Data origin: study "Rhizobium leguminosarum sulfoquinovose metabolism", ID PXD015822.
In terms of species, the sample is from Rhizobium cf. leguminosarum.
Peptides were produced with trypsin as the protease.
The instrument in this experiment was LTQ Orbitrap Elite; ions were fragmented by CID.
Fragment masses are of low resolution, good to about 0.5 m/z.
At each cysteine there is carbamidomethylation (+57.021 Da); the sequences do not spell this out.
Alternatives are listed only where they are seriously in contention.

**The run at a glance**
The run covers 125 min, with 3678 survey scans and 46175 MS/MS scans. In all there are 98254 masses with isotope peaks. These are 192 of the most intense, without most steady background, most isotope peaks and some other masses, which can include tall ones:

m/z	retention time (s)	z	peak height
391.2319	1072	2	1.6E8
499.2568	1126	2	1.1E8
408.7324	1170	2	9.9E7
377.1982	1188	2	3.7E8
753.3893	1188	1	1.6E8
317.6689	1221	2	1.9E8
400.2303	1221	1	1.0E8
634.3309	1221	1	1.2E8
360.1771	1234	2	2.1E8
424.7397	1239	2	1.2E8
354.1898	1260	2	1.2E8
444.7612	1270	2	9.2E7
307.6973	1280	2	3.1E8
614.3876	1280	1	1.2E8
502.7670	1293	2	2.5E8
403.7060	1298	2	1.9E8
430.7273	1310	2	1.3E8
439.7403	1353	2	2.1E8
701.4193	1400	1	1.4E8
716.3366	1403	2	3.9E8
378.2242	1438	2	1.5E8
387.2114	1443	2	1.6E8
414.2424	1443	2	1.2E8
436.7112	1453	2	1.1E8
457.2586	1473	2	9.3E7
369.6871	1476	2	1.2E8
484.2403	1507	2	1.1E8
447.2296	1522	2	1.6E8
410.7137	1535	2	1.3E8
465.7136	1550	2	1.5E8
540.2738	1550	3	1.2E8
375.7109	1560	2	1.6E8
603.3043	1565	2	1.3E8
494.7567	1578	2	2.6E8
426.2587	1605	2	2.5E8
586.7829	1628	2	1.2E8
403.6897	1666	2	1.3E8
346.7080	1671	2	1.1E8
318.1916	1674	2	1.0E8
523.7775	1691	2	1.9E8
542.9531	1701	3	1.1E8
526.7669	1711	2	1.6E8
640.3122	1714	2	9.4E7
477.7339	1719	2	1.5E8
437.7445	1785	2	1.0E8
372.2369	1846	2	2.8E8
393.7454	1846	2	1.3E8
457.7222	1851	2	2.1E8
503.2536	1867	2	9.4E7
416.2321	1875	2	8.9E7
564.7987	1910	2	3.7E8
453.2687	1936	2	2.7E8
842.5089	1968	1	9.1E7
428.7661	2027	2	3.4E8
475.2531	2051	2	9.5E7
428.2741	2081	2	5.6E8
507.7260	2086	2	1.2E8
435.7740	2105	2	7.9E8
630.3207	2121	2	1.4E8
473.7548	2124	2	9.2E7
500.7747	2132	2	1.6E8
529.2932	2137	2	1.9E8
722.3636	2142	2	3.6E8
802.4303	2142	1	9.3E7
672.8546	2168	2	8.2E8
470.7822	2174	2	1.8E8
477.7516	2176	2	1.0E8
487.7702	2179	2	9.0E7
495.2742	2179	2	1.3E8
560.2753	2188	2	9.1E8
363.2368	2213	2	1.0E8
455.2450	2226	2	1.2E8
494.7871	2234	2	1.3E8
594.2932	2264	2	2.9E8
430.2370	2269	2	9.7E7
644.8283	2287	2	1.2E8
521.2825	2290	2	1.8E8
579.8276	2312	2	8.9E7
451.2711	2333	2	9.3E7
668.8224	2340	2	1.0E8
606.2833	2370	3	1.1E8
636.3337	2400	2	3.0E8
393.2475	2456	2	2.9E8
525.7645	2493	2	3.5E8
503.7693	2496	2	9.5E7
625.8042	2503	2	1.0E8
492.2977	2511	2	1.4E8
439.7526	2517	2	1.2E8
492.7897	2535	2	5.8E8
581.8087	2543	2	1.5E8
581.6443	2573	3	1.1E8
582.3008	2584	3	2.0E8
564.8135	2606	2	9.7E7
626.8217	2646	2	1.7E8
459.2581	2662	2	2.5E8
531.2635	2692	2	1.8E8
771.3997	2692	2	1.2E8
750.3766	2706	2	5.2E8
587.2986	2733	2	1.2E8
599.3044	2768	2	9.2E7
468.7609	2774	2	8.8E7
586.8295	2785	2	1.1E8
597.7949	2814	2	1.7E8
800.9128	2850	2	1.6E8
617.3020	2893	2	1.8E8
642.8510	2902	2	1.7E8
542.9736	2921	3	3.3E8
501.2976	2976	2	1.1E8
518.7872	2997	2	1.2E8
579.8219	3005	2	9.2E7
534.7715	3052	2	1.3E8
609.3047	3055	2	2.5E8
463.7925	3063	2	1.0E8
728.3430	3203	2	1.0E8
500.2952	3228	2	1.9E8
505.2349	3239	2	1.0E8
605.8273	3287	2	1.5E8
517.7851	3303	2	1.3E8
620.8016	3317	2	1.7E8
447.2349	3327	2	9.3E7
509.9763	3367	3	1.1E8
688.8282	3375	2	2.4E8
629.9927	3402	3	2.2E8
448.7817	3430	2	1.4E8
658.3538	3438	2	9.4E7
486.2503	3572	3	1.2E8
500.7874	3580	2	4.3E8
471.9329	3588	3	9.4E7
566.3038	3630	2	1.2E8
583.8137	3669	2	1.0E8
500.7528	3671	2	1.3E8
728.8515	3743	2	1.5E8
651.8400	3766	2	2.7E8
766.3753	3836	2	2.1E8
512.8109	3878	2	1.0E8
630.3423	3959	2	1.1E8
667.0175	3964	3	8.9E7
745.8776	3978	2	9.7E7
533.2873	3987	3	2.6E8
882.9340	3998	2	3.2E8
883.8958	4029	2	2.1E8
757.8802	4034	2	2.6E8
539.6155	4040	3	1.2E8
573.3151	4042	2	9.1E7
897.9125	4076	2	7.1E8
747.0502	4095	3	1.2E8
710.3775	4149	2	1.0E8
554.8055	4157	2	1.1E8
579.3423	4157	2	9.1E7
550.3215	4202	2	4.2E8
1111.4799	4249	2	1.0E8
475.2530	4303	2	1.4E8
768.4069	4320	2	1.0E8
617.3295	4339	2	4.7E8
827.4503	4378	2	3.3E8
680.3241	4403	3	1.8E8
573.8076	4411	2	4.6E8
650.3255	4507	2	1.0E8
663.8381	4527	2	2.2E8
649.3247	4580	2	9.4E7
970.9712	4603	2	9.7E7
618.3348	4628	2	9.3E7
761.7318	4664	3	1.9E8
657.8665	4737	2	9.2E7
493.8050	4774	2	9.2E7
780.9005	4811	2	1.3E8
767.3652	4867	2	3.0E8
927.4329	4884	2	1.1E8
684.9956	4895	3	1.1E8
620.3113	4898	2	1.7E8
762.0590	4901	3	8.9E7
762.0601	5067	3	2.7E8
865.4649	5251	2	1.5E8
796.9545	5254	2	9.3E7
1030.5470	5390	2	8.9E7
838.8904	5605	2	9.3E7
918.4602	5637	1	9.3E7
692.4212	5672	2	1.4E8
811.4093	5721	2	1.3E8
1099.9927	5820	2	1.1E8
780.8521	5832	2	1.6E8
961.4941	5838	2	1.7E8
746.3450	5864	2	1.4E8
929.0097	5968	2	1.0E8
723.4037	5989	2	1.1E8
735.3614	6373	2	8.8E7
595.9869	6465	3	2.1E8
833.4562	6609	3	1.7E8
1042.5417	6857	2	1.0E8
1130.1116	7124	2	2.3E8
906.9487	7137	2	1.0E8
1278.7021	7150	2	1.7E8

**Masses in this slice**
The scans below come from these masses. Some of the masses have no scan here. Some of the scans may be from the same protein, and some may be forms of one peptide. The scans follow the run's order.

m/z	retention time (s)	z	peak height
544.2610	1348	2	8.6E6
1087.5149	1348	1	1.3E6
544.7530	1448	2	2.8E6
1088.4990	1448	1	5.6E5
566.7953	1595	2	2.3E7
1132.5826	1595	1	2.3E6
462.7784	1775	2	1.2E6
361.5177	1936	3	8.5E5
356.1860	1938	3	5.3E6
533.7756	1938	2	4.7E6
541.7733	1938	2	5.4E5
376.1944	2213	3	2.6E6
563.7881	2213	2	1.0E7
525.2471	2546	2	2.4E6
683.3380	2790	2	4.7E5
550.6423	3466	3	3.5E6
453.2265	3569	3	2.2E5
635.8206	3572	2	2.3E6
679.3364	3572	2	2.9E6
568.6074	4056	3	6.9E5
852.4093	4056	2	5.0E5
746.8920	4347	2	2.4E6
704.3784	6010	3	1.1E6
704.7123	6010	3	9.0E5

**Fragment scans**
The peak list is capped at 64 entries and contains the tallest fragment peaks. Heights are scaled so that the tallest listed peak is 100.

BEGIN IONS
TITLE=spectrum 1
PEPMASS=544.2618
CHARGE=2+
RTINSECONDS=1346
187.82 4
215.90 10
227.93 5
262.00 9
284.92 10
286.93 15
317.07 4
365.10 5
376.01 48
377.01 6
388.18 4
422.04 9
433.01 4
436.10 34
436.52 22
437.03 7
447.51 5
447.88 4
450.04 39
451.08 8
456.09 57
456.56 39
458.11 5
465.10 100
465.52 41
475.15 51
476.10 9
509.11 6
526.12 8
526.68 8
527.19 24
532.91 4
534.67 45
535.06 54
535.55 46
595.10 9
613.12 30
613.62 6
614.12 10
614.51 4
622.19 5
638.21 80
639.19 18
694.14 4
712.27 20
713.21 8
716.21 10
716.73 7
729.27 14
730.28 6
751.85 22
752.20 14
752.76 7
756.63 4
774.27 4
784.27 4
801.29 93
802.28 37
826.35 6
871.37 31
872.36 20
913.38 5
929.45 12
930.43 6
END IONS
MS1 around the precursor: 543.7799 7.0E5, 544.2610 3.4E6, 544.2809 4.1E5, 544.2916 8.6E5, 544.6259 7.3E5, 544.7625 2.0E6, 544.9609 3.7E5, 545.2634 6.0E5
Peptide: SAQYYVNSR
Conf.: very high
Protein: Small ribosomal subunit protein uS2 (rpsB, B5ZN83, Rhizobium leguminosarum)
Fragment annotation: 262.00 y2; 286.93 b3; 376.01 y3; 377.01 y3 isotope; 422.04 a4; 433.01 b4-17; 450.04 b4; 451.08 b4 isotope; 458.11 y4-17; 465.10 y7^2; 475.15 y4; 476.10 y4 isotope; 535.06 prec-18^2; 595.10 b5-18; 613.12 b5; 638.21 y5; 639.19 y5 isotope; 694.14 b6-18; 712.27 b6; 713.21 b6 isotope; 784.27 y6-17; 801.29 y6; 802.28 y6 isotope; 826.35 b7; 913.38 b8; 929.45 y7; 930.43 y7 isotope

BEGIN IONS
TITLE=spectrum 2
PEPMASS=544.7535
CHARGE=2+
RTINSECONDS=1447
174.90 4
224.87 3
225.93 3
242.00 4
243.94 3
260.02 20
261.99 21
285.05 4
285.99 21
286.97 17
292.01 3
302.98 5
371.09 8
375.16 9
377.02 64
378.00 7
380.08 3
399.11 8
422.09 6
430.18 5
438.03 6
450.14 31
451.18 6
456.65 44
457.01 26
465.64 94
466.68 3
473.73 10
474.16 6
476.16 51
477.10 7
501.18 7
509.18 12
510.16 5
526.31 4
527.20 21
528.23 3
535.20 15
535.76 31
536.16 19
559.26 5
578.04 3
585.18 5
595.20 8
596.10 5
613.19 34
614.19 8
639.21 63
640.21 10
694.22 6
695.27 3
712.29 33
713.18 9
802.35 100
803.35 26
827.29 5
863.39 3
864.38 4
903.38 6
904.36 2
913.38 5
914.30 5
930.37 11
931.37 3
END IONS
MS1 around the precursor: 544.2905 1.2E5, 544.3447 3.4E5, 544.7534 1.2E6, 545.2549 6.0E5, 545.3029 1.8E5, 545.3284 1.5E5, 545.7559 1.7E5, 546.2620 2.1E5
Against scan 1, this peptide measures about 0.98 Da heavier. Shared peaks include scan 1's b4, b5, b6 and y2.
Peptide: SAQYYVN(deam)SR
Conf.: very high
Protein: Small ribosomal subunit protein uS2 (rpsB, B5ZN83, Rhizobium leguminosarum)
Fragment annotation: 174.90 y1; 261.99 y2; 377.02 y3; 378.00 y3 isotope; 422.09 a4; 450.14 b4; 451.18 b4 isotope; 465.64 y7^2; 476.16 y4; 477.10 y4 isotope; 501.18 y8^2; 535.76 prec-18^2; 585.18 a5; 595.20 b5-18; 613.19 b5; 614.19 b5 isotope; 639.21 y5; 640.21 y5 isotope; 694.22 b6-18; 712.29 b6; 713.18 b6 isotope; 802.35 y6; 803.35 y6 isotope; 827.29 b7; 913.38 y7-17; 914.30 b8; 930.37 y7; 931.37 y7 isotope

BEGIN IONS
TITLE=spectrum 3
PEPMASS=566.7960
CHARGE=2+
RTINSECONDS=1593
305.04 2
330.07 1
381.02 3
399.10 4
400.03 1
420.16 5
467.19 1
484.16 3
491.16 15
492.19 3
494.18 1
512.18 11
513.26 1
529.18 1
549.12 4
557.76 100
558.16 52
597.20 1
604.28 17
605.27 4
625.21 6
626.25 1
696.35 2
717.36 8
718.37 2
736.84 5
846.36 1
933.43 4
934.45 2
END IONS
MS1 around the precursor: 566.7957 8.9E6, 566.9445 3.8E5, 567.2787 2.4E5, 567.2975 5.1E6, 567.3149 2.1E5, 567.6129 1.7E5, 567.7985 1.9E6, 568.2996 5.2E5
Peptide: QASEIIADSAK
Conf.: very high
Protein: Small ribosomal subunit protein uS2 (rpsB, B5ZN83, Rhizobium leguminosarum)
Fragment annotation: 305.04 y3; 399.10 b4-17; 400.03 b4-17 isotope; 420.16 y4; 491.16 y5; 492.19 y5 isotope; 512.18 b5-17; 513.26 b5-17 isotope; 529.18 b5; 557.76 prec-18^2; 604.28 y6; 605.27 y6 isotope; 625.21 b6-17; 626.25 b6-17 isotope; 717.36 y7; 718.37 y7 isotope; 933.43 y9; 934.45 y9 isotope

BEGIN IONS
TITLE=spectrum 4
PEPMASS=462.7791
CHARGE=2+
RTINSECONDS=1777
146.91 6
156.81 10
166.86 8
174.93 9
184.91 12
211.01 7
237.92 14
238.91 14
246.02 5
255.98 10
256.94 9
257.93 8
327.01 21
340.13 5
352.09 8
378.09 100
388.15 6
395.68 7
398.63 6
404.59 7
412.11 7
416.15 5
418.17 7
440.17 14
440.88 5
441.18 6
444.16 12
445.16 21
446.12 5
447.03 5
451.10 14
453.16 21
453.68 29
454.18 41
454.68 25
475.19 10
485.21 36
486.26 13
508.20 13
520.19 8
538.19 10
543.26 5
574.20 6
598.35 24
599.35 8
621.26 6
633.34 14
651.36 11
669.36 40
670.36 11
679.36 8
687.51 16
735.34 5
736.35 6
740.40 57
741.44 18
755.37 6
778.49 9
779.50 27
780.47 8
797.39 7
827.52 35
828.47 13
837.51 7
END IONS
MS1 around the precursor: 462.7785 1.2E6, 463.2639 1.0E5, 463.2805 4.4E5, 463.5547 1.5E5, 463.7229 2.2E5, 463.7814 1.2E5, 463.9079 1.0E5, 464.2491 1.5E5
Peptide: PSAALPAAVK
Conf.: very high
Protein: DUF922 domain-containing Zn-dependent protease (A4A59_015655, A0ACD5EZM4, Rhizobium leguminosarum)
Fragment annotation: 146.91 y1; 184.91 b2; 246.02 y2; 255.98 b3; 327.01 b4; 388.15 y4; 440.17 b5; 454.18 prec-18^2; 485.21 y5; 486.26 y5 isotope; 598.35 y6; 599.35 y6 isotope; 651.36 a8 or y7-18; 669.36 y7; 670.36 y7 isotope; 679.36 b8; 740.40 y8; 741.44 y8 isotope; 778.49 b9; 827.52 y9; 828.47 y9 isotope

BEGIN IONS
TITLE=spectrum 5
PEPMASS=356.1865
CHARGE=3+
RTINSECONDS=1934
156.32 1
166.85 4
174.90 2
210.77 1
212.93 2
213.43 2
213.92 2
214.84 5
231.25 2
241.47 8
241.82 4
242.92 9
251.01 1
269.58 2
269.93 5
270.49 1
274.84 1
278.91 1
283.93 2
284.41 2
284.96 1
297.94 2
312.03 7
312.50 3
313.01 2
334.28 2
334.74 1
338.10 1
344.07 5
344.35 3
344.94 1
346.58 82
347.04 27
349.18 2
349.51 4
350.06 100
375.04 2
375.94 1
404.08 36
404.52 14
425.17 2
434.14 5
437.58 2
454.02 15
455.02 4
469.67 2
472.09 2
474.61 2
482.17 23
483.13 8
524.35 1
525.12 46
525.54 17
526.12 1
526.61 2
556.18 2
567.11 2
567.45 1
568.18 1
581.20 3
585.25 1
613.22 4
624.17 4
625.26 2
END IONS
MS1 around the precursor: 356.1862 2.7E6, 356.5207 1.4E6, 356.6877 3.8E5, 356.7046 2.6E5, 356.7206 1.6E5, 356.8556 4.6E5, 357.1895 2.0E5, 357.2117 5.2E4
Peptide: QMDPLGIHR
Conf.: very high
Protein: ABC transporter substrate-binding protein (HLI17_30835, A0A7Y2RB59, Rhizobium laguerreae)
Fragment annotation: 174.90 y1; 241.47 y4^2; 242.92 b2-17; 312.03 y2; 346.58 y6^2; 350.06 prec-18^3; 375.04 b3; 404.08 y7^2; 425.17 y3; 454.02 b4-18; 455.02 b4-18 isotope; 472.09 b4; 482.17 y4; 483.13 y4 isotope

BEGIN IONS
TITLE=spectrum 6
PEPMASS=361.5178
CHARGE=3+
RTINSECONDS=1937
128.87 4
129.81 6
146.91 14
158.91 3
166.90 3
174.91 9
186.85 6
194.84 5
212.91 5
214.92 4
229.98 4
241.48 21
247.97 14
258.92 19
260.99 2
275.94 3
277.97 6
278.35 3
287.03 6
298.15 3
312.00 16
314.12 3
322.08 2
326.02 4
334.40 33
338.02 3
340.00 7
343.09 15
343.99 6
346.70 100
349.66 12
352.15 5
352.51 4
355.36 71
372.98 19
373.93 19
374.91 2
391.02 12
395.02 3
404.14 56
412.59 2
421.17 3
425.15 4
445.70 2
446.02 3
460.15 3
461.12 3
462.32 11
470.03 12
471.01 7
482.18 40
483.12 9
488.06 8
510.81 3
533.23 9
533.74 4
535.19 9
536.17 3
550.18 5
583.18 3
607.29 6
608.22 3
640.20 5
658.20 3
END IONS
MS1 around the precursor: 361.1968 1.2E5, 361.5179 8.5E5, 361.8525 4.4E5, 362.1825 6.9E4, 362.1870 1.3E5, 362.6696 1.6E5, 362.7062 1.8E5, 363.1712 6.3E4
Against scan 5, the neutral mass is about 15.99 Da heavier. Recurring here: scan 5's y1, y2, y3, y4, y4^2, y6^2 and y7^2. Moved by the same mass: scan 5's b3 to 391.02, b4 to 488.06.
Peptide: QM(ox)DPLGIHR
Conf.: very high
Protein: ABC transporter substrate-binding protein (HLI17_30835, A0A7Y2RB59, Rhizobium laguerreae)
Fragment annotation: 174.91 y1; 241.48 y4^2; 247.97 a2; 258.92 b2-17; 275.94 b2; 298.15 y5^2; 312.00 y2; 346.70 y6^2; 355.36 prec-18^3; 372.98 b3-18; 391.02 b3; 404.14 y7^2; 425.15 y3; 470.03 b4-18; 482.18 y4; 483.12 y4 isotope; 488.06 b4; 658.20 b6

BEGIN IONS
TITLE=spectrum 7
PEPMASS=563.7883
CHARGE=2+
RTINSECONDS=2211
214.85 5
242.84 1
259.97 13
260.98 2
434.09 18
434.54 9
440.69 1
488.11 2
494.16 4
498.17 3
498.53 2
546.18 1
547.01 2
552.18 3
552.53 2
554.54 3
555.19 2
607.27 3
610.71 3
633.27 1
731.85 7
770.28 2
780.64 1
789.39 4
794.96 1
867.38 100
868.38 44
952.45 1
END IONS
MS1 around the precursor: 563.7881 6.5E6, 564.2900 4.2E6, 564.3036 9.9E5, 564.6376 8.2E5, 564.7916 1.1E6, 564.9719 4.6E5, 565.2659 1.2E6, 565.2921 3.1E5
Peptide: MKPYIFGDR
Conf.: very high
Protein: Small ribosomal subunit protein uS2 (rpsB, B5ZN83, Rhizobium leguminosarum)
Fragment annotation: 259.97 b2; 434.09 y7^2; 494.16 y4; 498.17 y8^2; 607.27 y5; 633.27 b5; 867.38 y7; 868.38 y7 isotope; 952.45 b8

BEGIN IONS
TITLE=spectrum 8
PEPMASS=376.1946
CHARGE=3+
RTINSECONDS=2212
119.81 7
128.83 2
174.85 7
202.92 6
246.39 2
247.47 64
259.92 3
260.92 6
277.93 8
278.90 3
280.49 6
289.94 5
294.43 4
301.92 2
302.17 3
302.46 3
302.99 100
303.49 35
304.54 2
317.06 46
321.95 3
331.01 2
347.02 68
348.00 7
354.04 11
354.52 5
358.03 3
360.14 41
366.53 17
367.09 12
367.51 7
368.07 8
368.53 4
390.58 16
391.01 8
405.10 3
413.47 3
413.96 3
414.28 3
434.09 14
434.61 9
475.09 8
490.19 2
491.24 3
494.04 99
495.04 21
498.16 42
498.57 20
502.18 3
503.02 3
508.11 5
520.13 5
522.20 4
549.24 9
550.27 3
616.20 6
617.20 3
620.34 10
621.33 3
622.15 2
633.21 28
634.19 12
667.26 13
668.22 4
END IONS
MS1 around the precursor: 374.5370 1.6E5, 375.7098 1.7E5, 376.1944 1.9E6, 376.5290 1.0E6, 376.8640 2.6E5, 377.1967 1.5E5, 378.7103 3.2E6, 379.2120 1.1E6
Same neutral mass as scan 7, in a different charge state and at about the same time. Recurring here: scan 7's b2, b5, y4, y7^2 and y8^2.
Peptide: MKPYIFGDR
Conf.: very high
Protein: Small ribosomal subunit protein uS2 (rpsB, B5ZN83, Rhizobium leguminosarum)
Fragment annotation: 247.47 y4^2; 259.92 b2; 289.94 y2; 317.06 b5^2; 347.02 y3; 390.58 b6^2; 434.09 y7^2; 494.04 y4; 495.04 y4 isotope; 498.16 y8^2; 520.13 b4; 633.21 b5; 634.19 b5 isotope

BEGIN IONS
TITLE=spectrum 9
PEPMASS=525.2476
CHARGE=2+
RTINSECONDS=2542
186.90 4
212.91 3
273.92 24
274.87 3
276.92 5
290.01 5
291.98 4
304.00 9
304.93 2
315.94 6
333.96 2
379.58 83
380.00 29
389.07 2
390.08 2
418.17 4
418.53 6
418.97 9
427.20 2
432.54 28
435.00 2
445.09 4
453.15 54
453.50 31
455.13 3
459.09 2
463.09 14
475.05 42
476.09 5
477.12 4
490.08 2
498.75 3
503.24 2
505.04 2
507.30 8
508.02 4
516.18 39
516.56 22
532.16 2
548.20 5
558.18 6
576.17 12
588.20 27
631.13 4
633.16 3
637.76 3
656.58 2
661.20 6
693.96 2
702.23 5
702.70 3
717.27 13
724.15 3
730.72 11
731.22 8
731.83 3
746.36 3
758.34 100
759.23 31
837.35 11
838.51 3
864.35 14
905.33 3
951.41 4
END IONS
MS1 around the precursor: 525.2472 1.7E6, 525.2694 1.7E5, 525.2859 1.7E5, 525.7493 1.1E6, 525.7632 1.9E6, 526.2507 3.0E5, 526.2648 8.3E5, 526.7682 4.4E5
Peptide: GSFPELDER
Conf.: high
Protein: Glycosyltransferase (GR257_04815, A0A7K3VAM6, Rhizobium leguminosarum)
Fragment annotation: 273.92 b3-18; 291.98 b3; 304.00 y2; 379.58 y6^2; 389.07 b4; 418.97 y3; 453.15 y7^2; 516.18 prec-18^2; 532.16 y4; 631.13 b6; 661.20 y5; 746.36 b7; 758.34 y6; 759.23 y6 isotope; 905.33 y7

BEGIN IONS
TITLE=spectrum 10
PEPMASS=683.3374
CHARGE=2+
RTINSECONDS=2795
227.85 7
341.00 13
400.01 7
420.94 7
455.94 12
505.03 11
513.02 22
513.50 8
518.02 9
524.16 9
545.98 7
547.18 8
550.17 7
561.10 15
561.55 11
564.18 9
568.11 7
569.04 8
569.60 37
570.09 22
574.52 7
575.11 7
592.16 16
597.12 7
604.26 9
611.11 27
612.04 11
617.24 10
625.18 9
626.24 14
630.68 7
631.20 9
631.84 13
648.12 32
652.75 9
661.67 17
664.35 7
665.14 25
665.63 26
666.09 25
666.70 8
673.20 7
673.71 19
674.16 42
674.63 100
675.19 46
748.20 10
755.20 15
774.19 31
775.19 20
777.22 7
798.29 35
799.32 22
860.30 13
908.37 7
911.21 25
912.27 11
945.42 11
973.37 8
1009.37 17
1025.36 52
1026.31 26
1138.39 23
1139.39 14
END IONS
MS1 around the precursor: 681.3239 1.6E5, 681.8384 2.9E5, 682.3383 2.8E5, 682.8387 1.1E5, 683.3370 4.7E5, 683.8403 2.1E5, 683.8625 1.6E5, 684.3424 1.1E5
Peptide: NLINHYSYWR
Conf.: very high
Protein: Glycosyltransferase (GR257_04815, A0A7K3VAM6, Rhizobium leguminosarum)
Fragment annotation: 227.85 b2; 341.00 b3; 513.02 y7^2; 524.16 y3; 564.18 a5; 569.60 y8^2; 575.11 b5-17; 592.16 b5; 611.11 y4; 612.04 y4 isotope; 626.24 y9^2; 674.63 prec-18^2; 675.19 prec-17^2; 755.20 b6; 774.19 y5; 775.19 y5 isotope; 911.21 y6; 912.27 y6 isotope; 1025.36 y7; 1026.31 y7 isotope; 1138.39 y8; 1139.39 y8 isotope

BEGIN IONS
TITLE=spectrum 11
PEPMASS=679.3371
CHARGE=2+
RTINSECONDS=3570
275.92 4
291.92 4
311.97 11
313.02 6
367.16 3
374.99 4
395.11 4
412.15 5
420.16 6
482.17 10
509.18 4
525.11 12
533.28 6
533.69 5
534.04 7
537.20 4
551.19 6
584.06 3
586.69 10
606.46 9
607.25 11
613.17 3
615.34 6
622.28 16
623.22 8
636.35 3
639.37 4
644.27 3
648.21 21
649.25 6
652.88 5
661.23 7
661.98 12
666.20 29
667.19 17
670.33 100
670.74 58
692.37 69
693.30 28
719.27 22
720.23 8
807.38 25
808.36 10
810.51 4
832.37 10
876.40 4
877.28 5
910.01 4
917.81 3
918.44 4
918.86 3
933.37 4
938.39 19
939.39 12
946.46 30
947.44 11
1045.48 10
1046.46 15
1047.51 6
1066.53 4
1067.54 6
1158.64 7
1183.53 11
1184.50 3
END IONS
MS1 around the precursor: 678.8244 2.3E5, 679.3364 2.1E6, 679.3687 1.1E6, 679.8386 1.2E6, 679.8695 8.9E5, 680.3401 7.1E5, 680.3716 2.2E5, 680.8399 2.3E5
Compared with scan 5, this peptide measures about 291.12 Da heavier. The peaks in common include that scan's y2 and y4. Shifted by that mass: scan 5's b3 to 666.20 (b6 here).
Peptide: SGFQMDPLGIHR
Conf.: very high
Protein: ABC transporter substrate-binding protein (HLI17_30835, A0A7Y2RB59, Rhizobium laguerreae)
Fragment annotation: 311.97 y2; 420.16 b4; 482.17 y4; 533.28 b5-18; 533.69 y9^2; 551.19 b5; 607.25 y10^2; 648.21 b6-18; 666.20 b6; 670.33 prec-18^2; 692.37 y6; 693.30 y6 isotope; 807.38 y7; 808.36 y7 isotope; 876.40 b8; 933.37 b9; 938.39 y8; 939.39 y8 isotope; 1046.46 b10; 1047.51 b10 isotope; 1066.53 y9; 1183.53 b11; 1184.50 b11 isotope

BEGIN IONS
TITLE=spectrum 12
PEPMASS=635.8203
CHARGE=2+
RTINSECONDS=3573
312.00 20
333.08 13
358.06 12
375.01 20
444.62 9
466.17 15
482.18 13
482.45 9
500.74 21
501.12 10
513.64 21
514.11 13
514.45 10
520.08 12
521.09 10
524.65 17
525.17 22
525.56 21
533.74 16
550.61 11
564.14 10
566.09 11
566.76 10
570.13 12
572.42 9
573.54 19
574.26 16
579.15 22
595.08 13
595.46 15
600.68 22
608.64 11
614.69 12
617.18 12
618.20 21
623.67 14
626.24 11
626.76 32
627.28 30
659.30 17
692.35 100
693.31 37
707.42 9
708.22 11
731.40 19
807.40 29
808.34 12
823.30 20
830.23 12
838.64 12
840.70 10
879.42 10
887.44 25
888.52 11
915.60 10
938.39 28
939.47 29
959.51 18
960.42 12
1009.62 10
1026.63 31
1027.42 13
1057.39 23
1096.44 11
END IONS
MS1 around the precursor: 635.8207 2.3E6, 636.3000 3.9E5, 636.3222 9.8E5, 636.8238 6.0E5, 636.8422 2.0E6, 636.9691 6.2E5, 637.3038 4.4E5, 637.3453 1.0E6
Against scan 11, the neutral mass is about 87.03 Da lighter. The two peak together, so the shorter may have broken off the longer in the ion source. The peaks in common include that scan's y2, y4, y6, y7, y8 and y9^2. Shifted by that mass: that scan's b4 to 333.08 (b3 here), b6 to 579.15 (b5 here), b11 to 1096.44 (b10 here).
Peptide: GFQMDPLGIHR
Conf.: very high
Protein: ABC transporter substrate-binding protein (HLI17_30835, A0A7Y2RB59, Rhizobium laguerreae)
Fragment annotation: 312.00 y2; 333.08 b3; 482.18 y4; 533.74 y9^2; 579.15 b5; 595.46 y5; 626.76 prec-18^2; 692.35 y6; 693.31 y6 isotope; 807.40 y7; 808.34 y7 isotope; 938.39 y8; 1096.44 b10

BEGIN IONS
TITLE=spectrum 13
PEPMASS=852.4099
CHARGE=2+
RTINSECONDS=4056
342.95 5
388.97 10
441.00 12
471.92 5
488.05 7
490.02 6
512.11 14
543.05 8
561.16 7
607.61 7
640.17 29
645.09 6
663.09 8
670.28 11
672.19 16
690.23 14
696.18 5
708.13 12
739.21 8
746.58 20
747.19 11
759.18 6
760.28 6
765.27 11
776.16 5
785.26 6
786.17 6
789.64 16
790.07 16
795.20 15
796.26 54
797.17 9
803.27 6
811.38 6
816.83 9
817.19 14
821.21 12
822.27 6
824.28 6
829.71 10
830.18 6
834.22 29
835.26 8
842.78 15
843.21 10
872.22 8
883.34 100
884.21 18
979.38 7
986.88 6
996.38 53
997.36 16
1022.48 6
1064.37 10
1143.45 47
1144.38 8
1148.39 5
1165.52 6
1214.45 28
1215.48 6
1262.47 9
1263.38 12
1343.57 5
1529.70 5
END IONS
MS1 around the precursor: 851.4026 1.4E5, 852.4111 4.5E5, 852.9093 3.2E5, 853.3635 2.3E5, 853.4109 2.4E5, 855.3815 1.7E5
Peptide: SSWEAFISGVQAHER
Conf.: very high
Protein: DUF922 domain-containing Zn-dependent protease (A4A59_015655, A0ACD5EZM4, Rhizobium leguminosarum)
Fragment annotation: 342.95 b3-18; 441.00 y3; 471.92 b4-18; 490.02 b4; 512.11 y4; 543.05 b5-18; 561.16 b5; 607.61 y11^2; 640.17 y5; 672.19 y12^2; 690.23 b6-18; 708.13 b6; 739.21 y6; 765.27 y13^2 or b14^2; 796.26 y7; 797.17 y7 isotope; 803.27 b7-18; 821.21 b7; 822.27 b7 isotope; 843.21 prec-18^2; 883.34 y8; 884.21 y8 isotope; 979.38 y9-17; 996.38 y9; 997.36 y9 isotope; 1064.37 b10; 1143.45 y10; 1144.38 y10 isotope; 1214.45 y11; 1215.48 y11 isotope; 1263.38 b12; 1343.57 y12

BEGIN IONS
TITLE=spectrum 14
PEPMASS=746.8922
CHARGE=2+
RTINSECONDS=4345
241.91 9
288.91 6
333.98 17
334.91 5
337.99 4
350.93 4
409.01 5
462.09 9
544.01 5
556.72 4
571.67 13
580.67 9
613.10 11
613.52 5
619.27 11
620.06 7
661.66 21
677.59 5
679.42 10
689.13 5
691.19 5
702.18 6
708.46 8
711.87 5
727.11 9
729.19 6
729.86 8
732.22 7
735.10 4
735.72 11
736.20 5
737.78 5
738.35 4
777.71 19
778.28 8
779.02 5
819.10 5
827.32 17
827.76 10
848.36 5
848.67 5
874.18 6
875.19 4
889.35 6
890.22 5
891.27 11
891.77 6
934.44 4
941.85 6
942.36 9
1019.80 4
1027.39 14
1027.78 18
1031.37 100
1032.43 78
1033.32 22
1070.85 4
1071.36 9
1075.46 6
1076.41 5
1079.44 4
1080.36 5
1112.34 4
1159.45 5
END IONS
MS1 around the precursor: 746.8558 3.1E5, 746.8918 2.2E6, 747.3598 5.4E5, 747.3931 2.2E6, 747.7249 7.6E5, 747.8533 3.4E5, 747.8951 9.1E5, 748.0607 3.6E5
Peptide: GYLQPSDLPIAYR
Conf.: low
Protein: Glycosyltransferase (GR257_04815, A0A7K3VAM6, Rhizobium leguminosarum), if the peptide is right
Fragment annotation: 333.98 b3; 337.99 y2; 409.01 y3; 462.09 b4; 580.67 y10^2; 619.27 y5; 732.22 y6; 737.78 prec-18^2; 874.18 b8; 875.19 b8 isotope; 934.44 y8; 1031.37 y9; 1032.43 y9 isotope; 1159.45 y10

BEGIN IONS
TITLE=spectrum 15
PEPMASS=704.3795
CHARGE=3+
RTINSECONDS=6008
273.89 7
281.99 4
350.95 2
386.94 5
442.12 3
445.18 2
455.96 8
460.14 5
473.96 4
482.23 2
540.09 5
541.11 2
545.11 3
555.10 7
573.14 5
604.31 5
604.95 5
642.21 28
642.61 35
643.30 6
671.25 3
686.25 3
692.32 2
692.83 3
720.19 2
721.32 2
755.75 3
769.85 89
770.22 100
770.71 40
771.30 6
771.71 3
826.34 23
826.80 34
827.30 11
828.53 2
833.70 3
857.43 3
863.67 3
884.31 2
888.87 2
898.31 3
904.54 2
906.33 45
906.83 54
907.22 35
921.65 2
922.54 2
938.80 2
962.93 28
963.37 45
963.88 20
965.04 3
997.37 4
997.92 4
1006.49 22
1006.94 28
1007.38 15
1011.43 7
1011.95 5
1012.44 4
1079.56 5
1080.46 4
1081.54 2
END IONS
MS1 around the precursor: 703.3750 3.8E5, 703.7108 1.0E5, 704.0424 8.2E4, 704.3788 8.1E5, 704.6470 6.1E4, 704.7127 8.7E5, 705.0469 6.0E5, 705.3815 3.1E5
Peptide: VSICIPAYKPDFFELALK
Conf.: very high
Protein: Glycosyltransferase (GR257_04815, A0A7K3VAM6, Rhizobium leguminosarum)
Fragment annotation: 460.14 b4; 604.31 y10^2; 642.61 y16^3; 769.85 b13^2 or y13^2; 826.80 y14^2; 904.54 b8; 906.83 y15^2; 963.37 y16^2; 1006.94 y17^2; 1079.56 y9

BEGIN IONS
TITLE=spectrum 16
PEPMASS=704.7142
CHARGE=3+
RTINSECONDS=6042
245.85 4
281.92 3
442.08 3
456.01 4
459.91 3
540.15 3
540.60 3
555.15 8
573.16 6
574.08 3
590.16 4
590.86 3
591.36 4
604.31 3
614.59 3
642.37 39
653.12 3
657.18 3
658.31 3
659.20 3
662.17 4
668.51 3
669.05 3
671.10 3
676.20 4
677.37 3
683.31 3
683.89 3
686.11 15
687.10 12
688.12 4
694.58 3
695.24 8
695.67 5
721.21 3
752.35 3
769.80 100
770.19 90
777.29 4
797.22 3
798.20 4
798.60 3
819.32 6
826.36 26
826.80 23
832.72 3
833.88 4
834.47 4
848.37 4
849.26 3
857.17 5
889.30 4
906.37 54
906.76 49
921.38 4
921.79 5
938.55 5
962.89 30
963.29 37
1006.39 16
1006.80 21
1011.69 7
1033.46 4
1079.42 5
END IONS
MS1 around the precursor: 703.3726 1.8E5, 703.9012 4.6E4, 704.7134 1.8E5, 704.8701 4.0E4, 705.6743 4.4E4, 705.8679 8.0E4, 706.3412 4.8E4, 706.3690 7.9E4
Peptide: VSICIPAYKPDFFELALK isolated at M+1
Conf.: very high
Protein: Glycosyltransferase (GR257_04815, A0A7K3VAM6, Rhizobium leguminosarum)
Fragment annotation: 442.08 b4-18; 540.15 y9^2; 604.31 y10^2; 642.37 y16^3; 686.11 y11^2; 769.80 y13^2 or b13^2; 826.36 y14^2; 834.47 b14^2; 906.37 y15^2; 963.29 y16^2; 1006.80 y17^2; 1079.42 y9

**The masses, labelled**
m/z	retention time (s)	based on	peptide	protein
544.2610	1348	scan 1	SAQYYVNSR	rpsB
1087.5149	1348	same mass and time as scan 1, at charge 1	SAQYYVNSR	rpsB
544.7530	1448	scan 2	SAQYYVN(deam)SR	rpsB
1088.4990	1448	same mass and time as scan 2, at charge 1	SAQYYVN(deam)SR	rpsB
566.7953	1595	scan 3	QASEIIADSAK	rpsB
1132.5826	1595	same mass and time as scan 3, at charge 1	QASEIIADSAK	rpsB
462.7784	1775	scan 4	PSAALPAAVK	DUF922 domain-containing Zn-dependent protease (A0ACD5EZM4)
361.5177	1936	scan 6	QM(ox)DPLGIHR	ABC transporter substrate-binding protein (A0A7Y2RB59)
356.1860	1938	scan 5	QMDPLGIHR	ABC transporter substrate-binding protein (A0A7Y2RB59)
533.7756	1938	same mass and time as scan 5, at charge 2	QMDPLGIHR	ABC transporter substrate-binding protein (A0A7Y2RB59)
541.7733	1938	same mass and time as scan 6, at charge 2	QM(ox)DPLGIHR	ABC transporter substrate-binding protein (A0A7Y2RB59)
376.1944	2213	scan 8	MKPYIFGDR	rpsB
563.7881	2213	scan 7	MKPYIFGDR	rpsB
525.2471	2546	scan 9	GSFPELDER	Glycosyltransferase (A0A7K3VAM6)
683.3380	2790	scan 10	NLINHYSYWR	Glycosyltransferase (A0A7K3VAM6)
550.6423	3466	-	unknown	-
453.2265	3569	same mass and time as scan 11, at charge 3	SGFQMDPLGIHR	ABC transporter substrate-binding protein (A0A7Y2RB59)
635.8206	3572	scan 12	GFQMDPLGIHR	ABC transporter substrate-binding protein (A0A7Y2RB59)
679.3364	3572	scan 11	SGFQMDPLGIHR	ABC transporter substrate-binding protein (A0A7Y2RB59)
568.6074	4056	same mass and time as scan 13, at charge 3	SSWEAFISGVQAHER	DUF922 domain-containing Zn-dependent protease (A0ACD5EZM4)
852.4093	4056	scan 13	SSWEAFISGVQAHER	DUF922 domain-containing Zn-dependent protease (A0ACD5EZM4)
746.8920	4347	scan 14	GYLQPSDLPIAYR (uncertain)	Glycosyltransferase (A0A7K3VAM6), if the peptide is right
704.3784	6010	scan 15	VSICIPAYKPDFFELALK	Glycosyltransferase (A0A7K3VAM6)
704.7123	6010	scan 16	VSICIPAYKPDFFELALK isolated at M+1	Glycosyltransferase (A0A7K3VAM6)

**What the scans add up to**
- Scans 1, 2, 3, 7 and 8: 3 peptides of Small ribosomal subunit protein uS2 (rpsB, B5ZN83, Rhizobium leguminosarum). These scans cover residues 29-37, 77-87 and 89-97 of its 255 residues.
- Scans 4 and 13: 2 peptides of DUF922 domain-containing Zn-dependent protease (A4A59_015655, A0ACD5EZM4, Rhizobium leguminosarum). These scans cover residues 124-148 of its 223 residues.
- Scans 5, 6, 11 and 12: 3 peptides of ABC transporter substrate-binding protein (HLI17_30835, A0A7Y2RB59, Rhizobium laguerreae). These scans cover residues 512-523 of its 531 residues.
- Scans 9, 10, 15 and 16: 3 peptides of Glycosyltransferase (GR257_04815, A0A7K3VAM6, Rhizobium leguminosarum). These scans cover residues 4-21 and 264-282 of its 290 residues. Scan 14 may belong here too.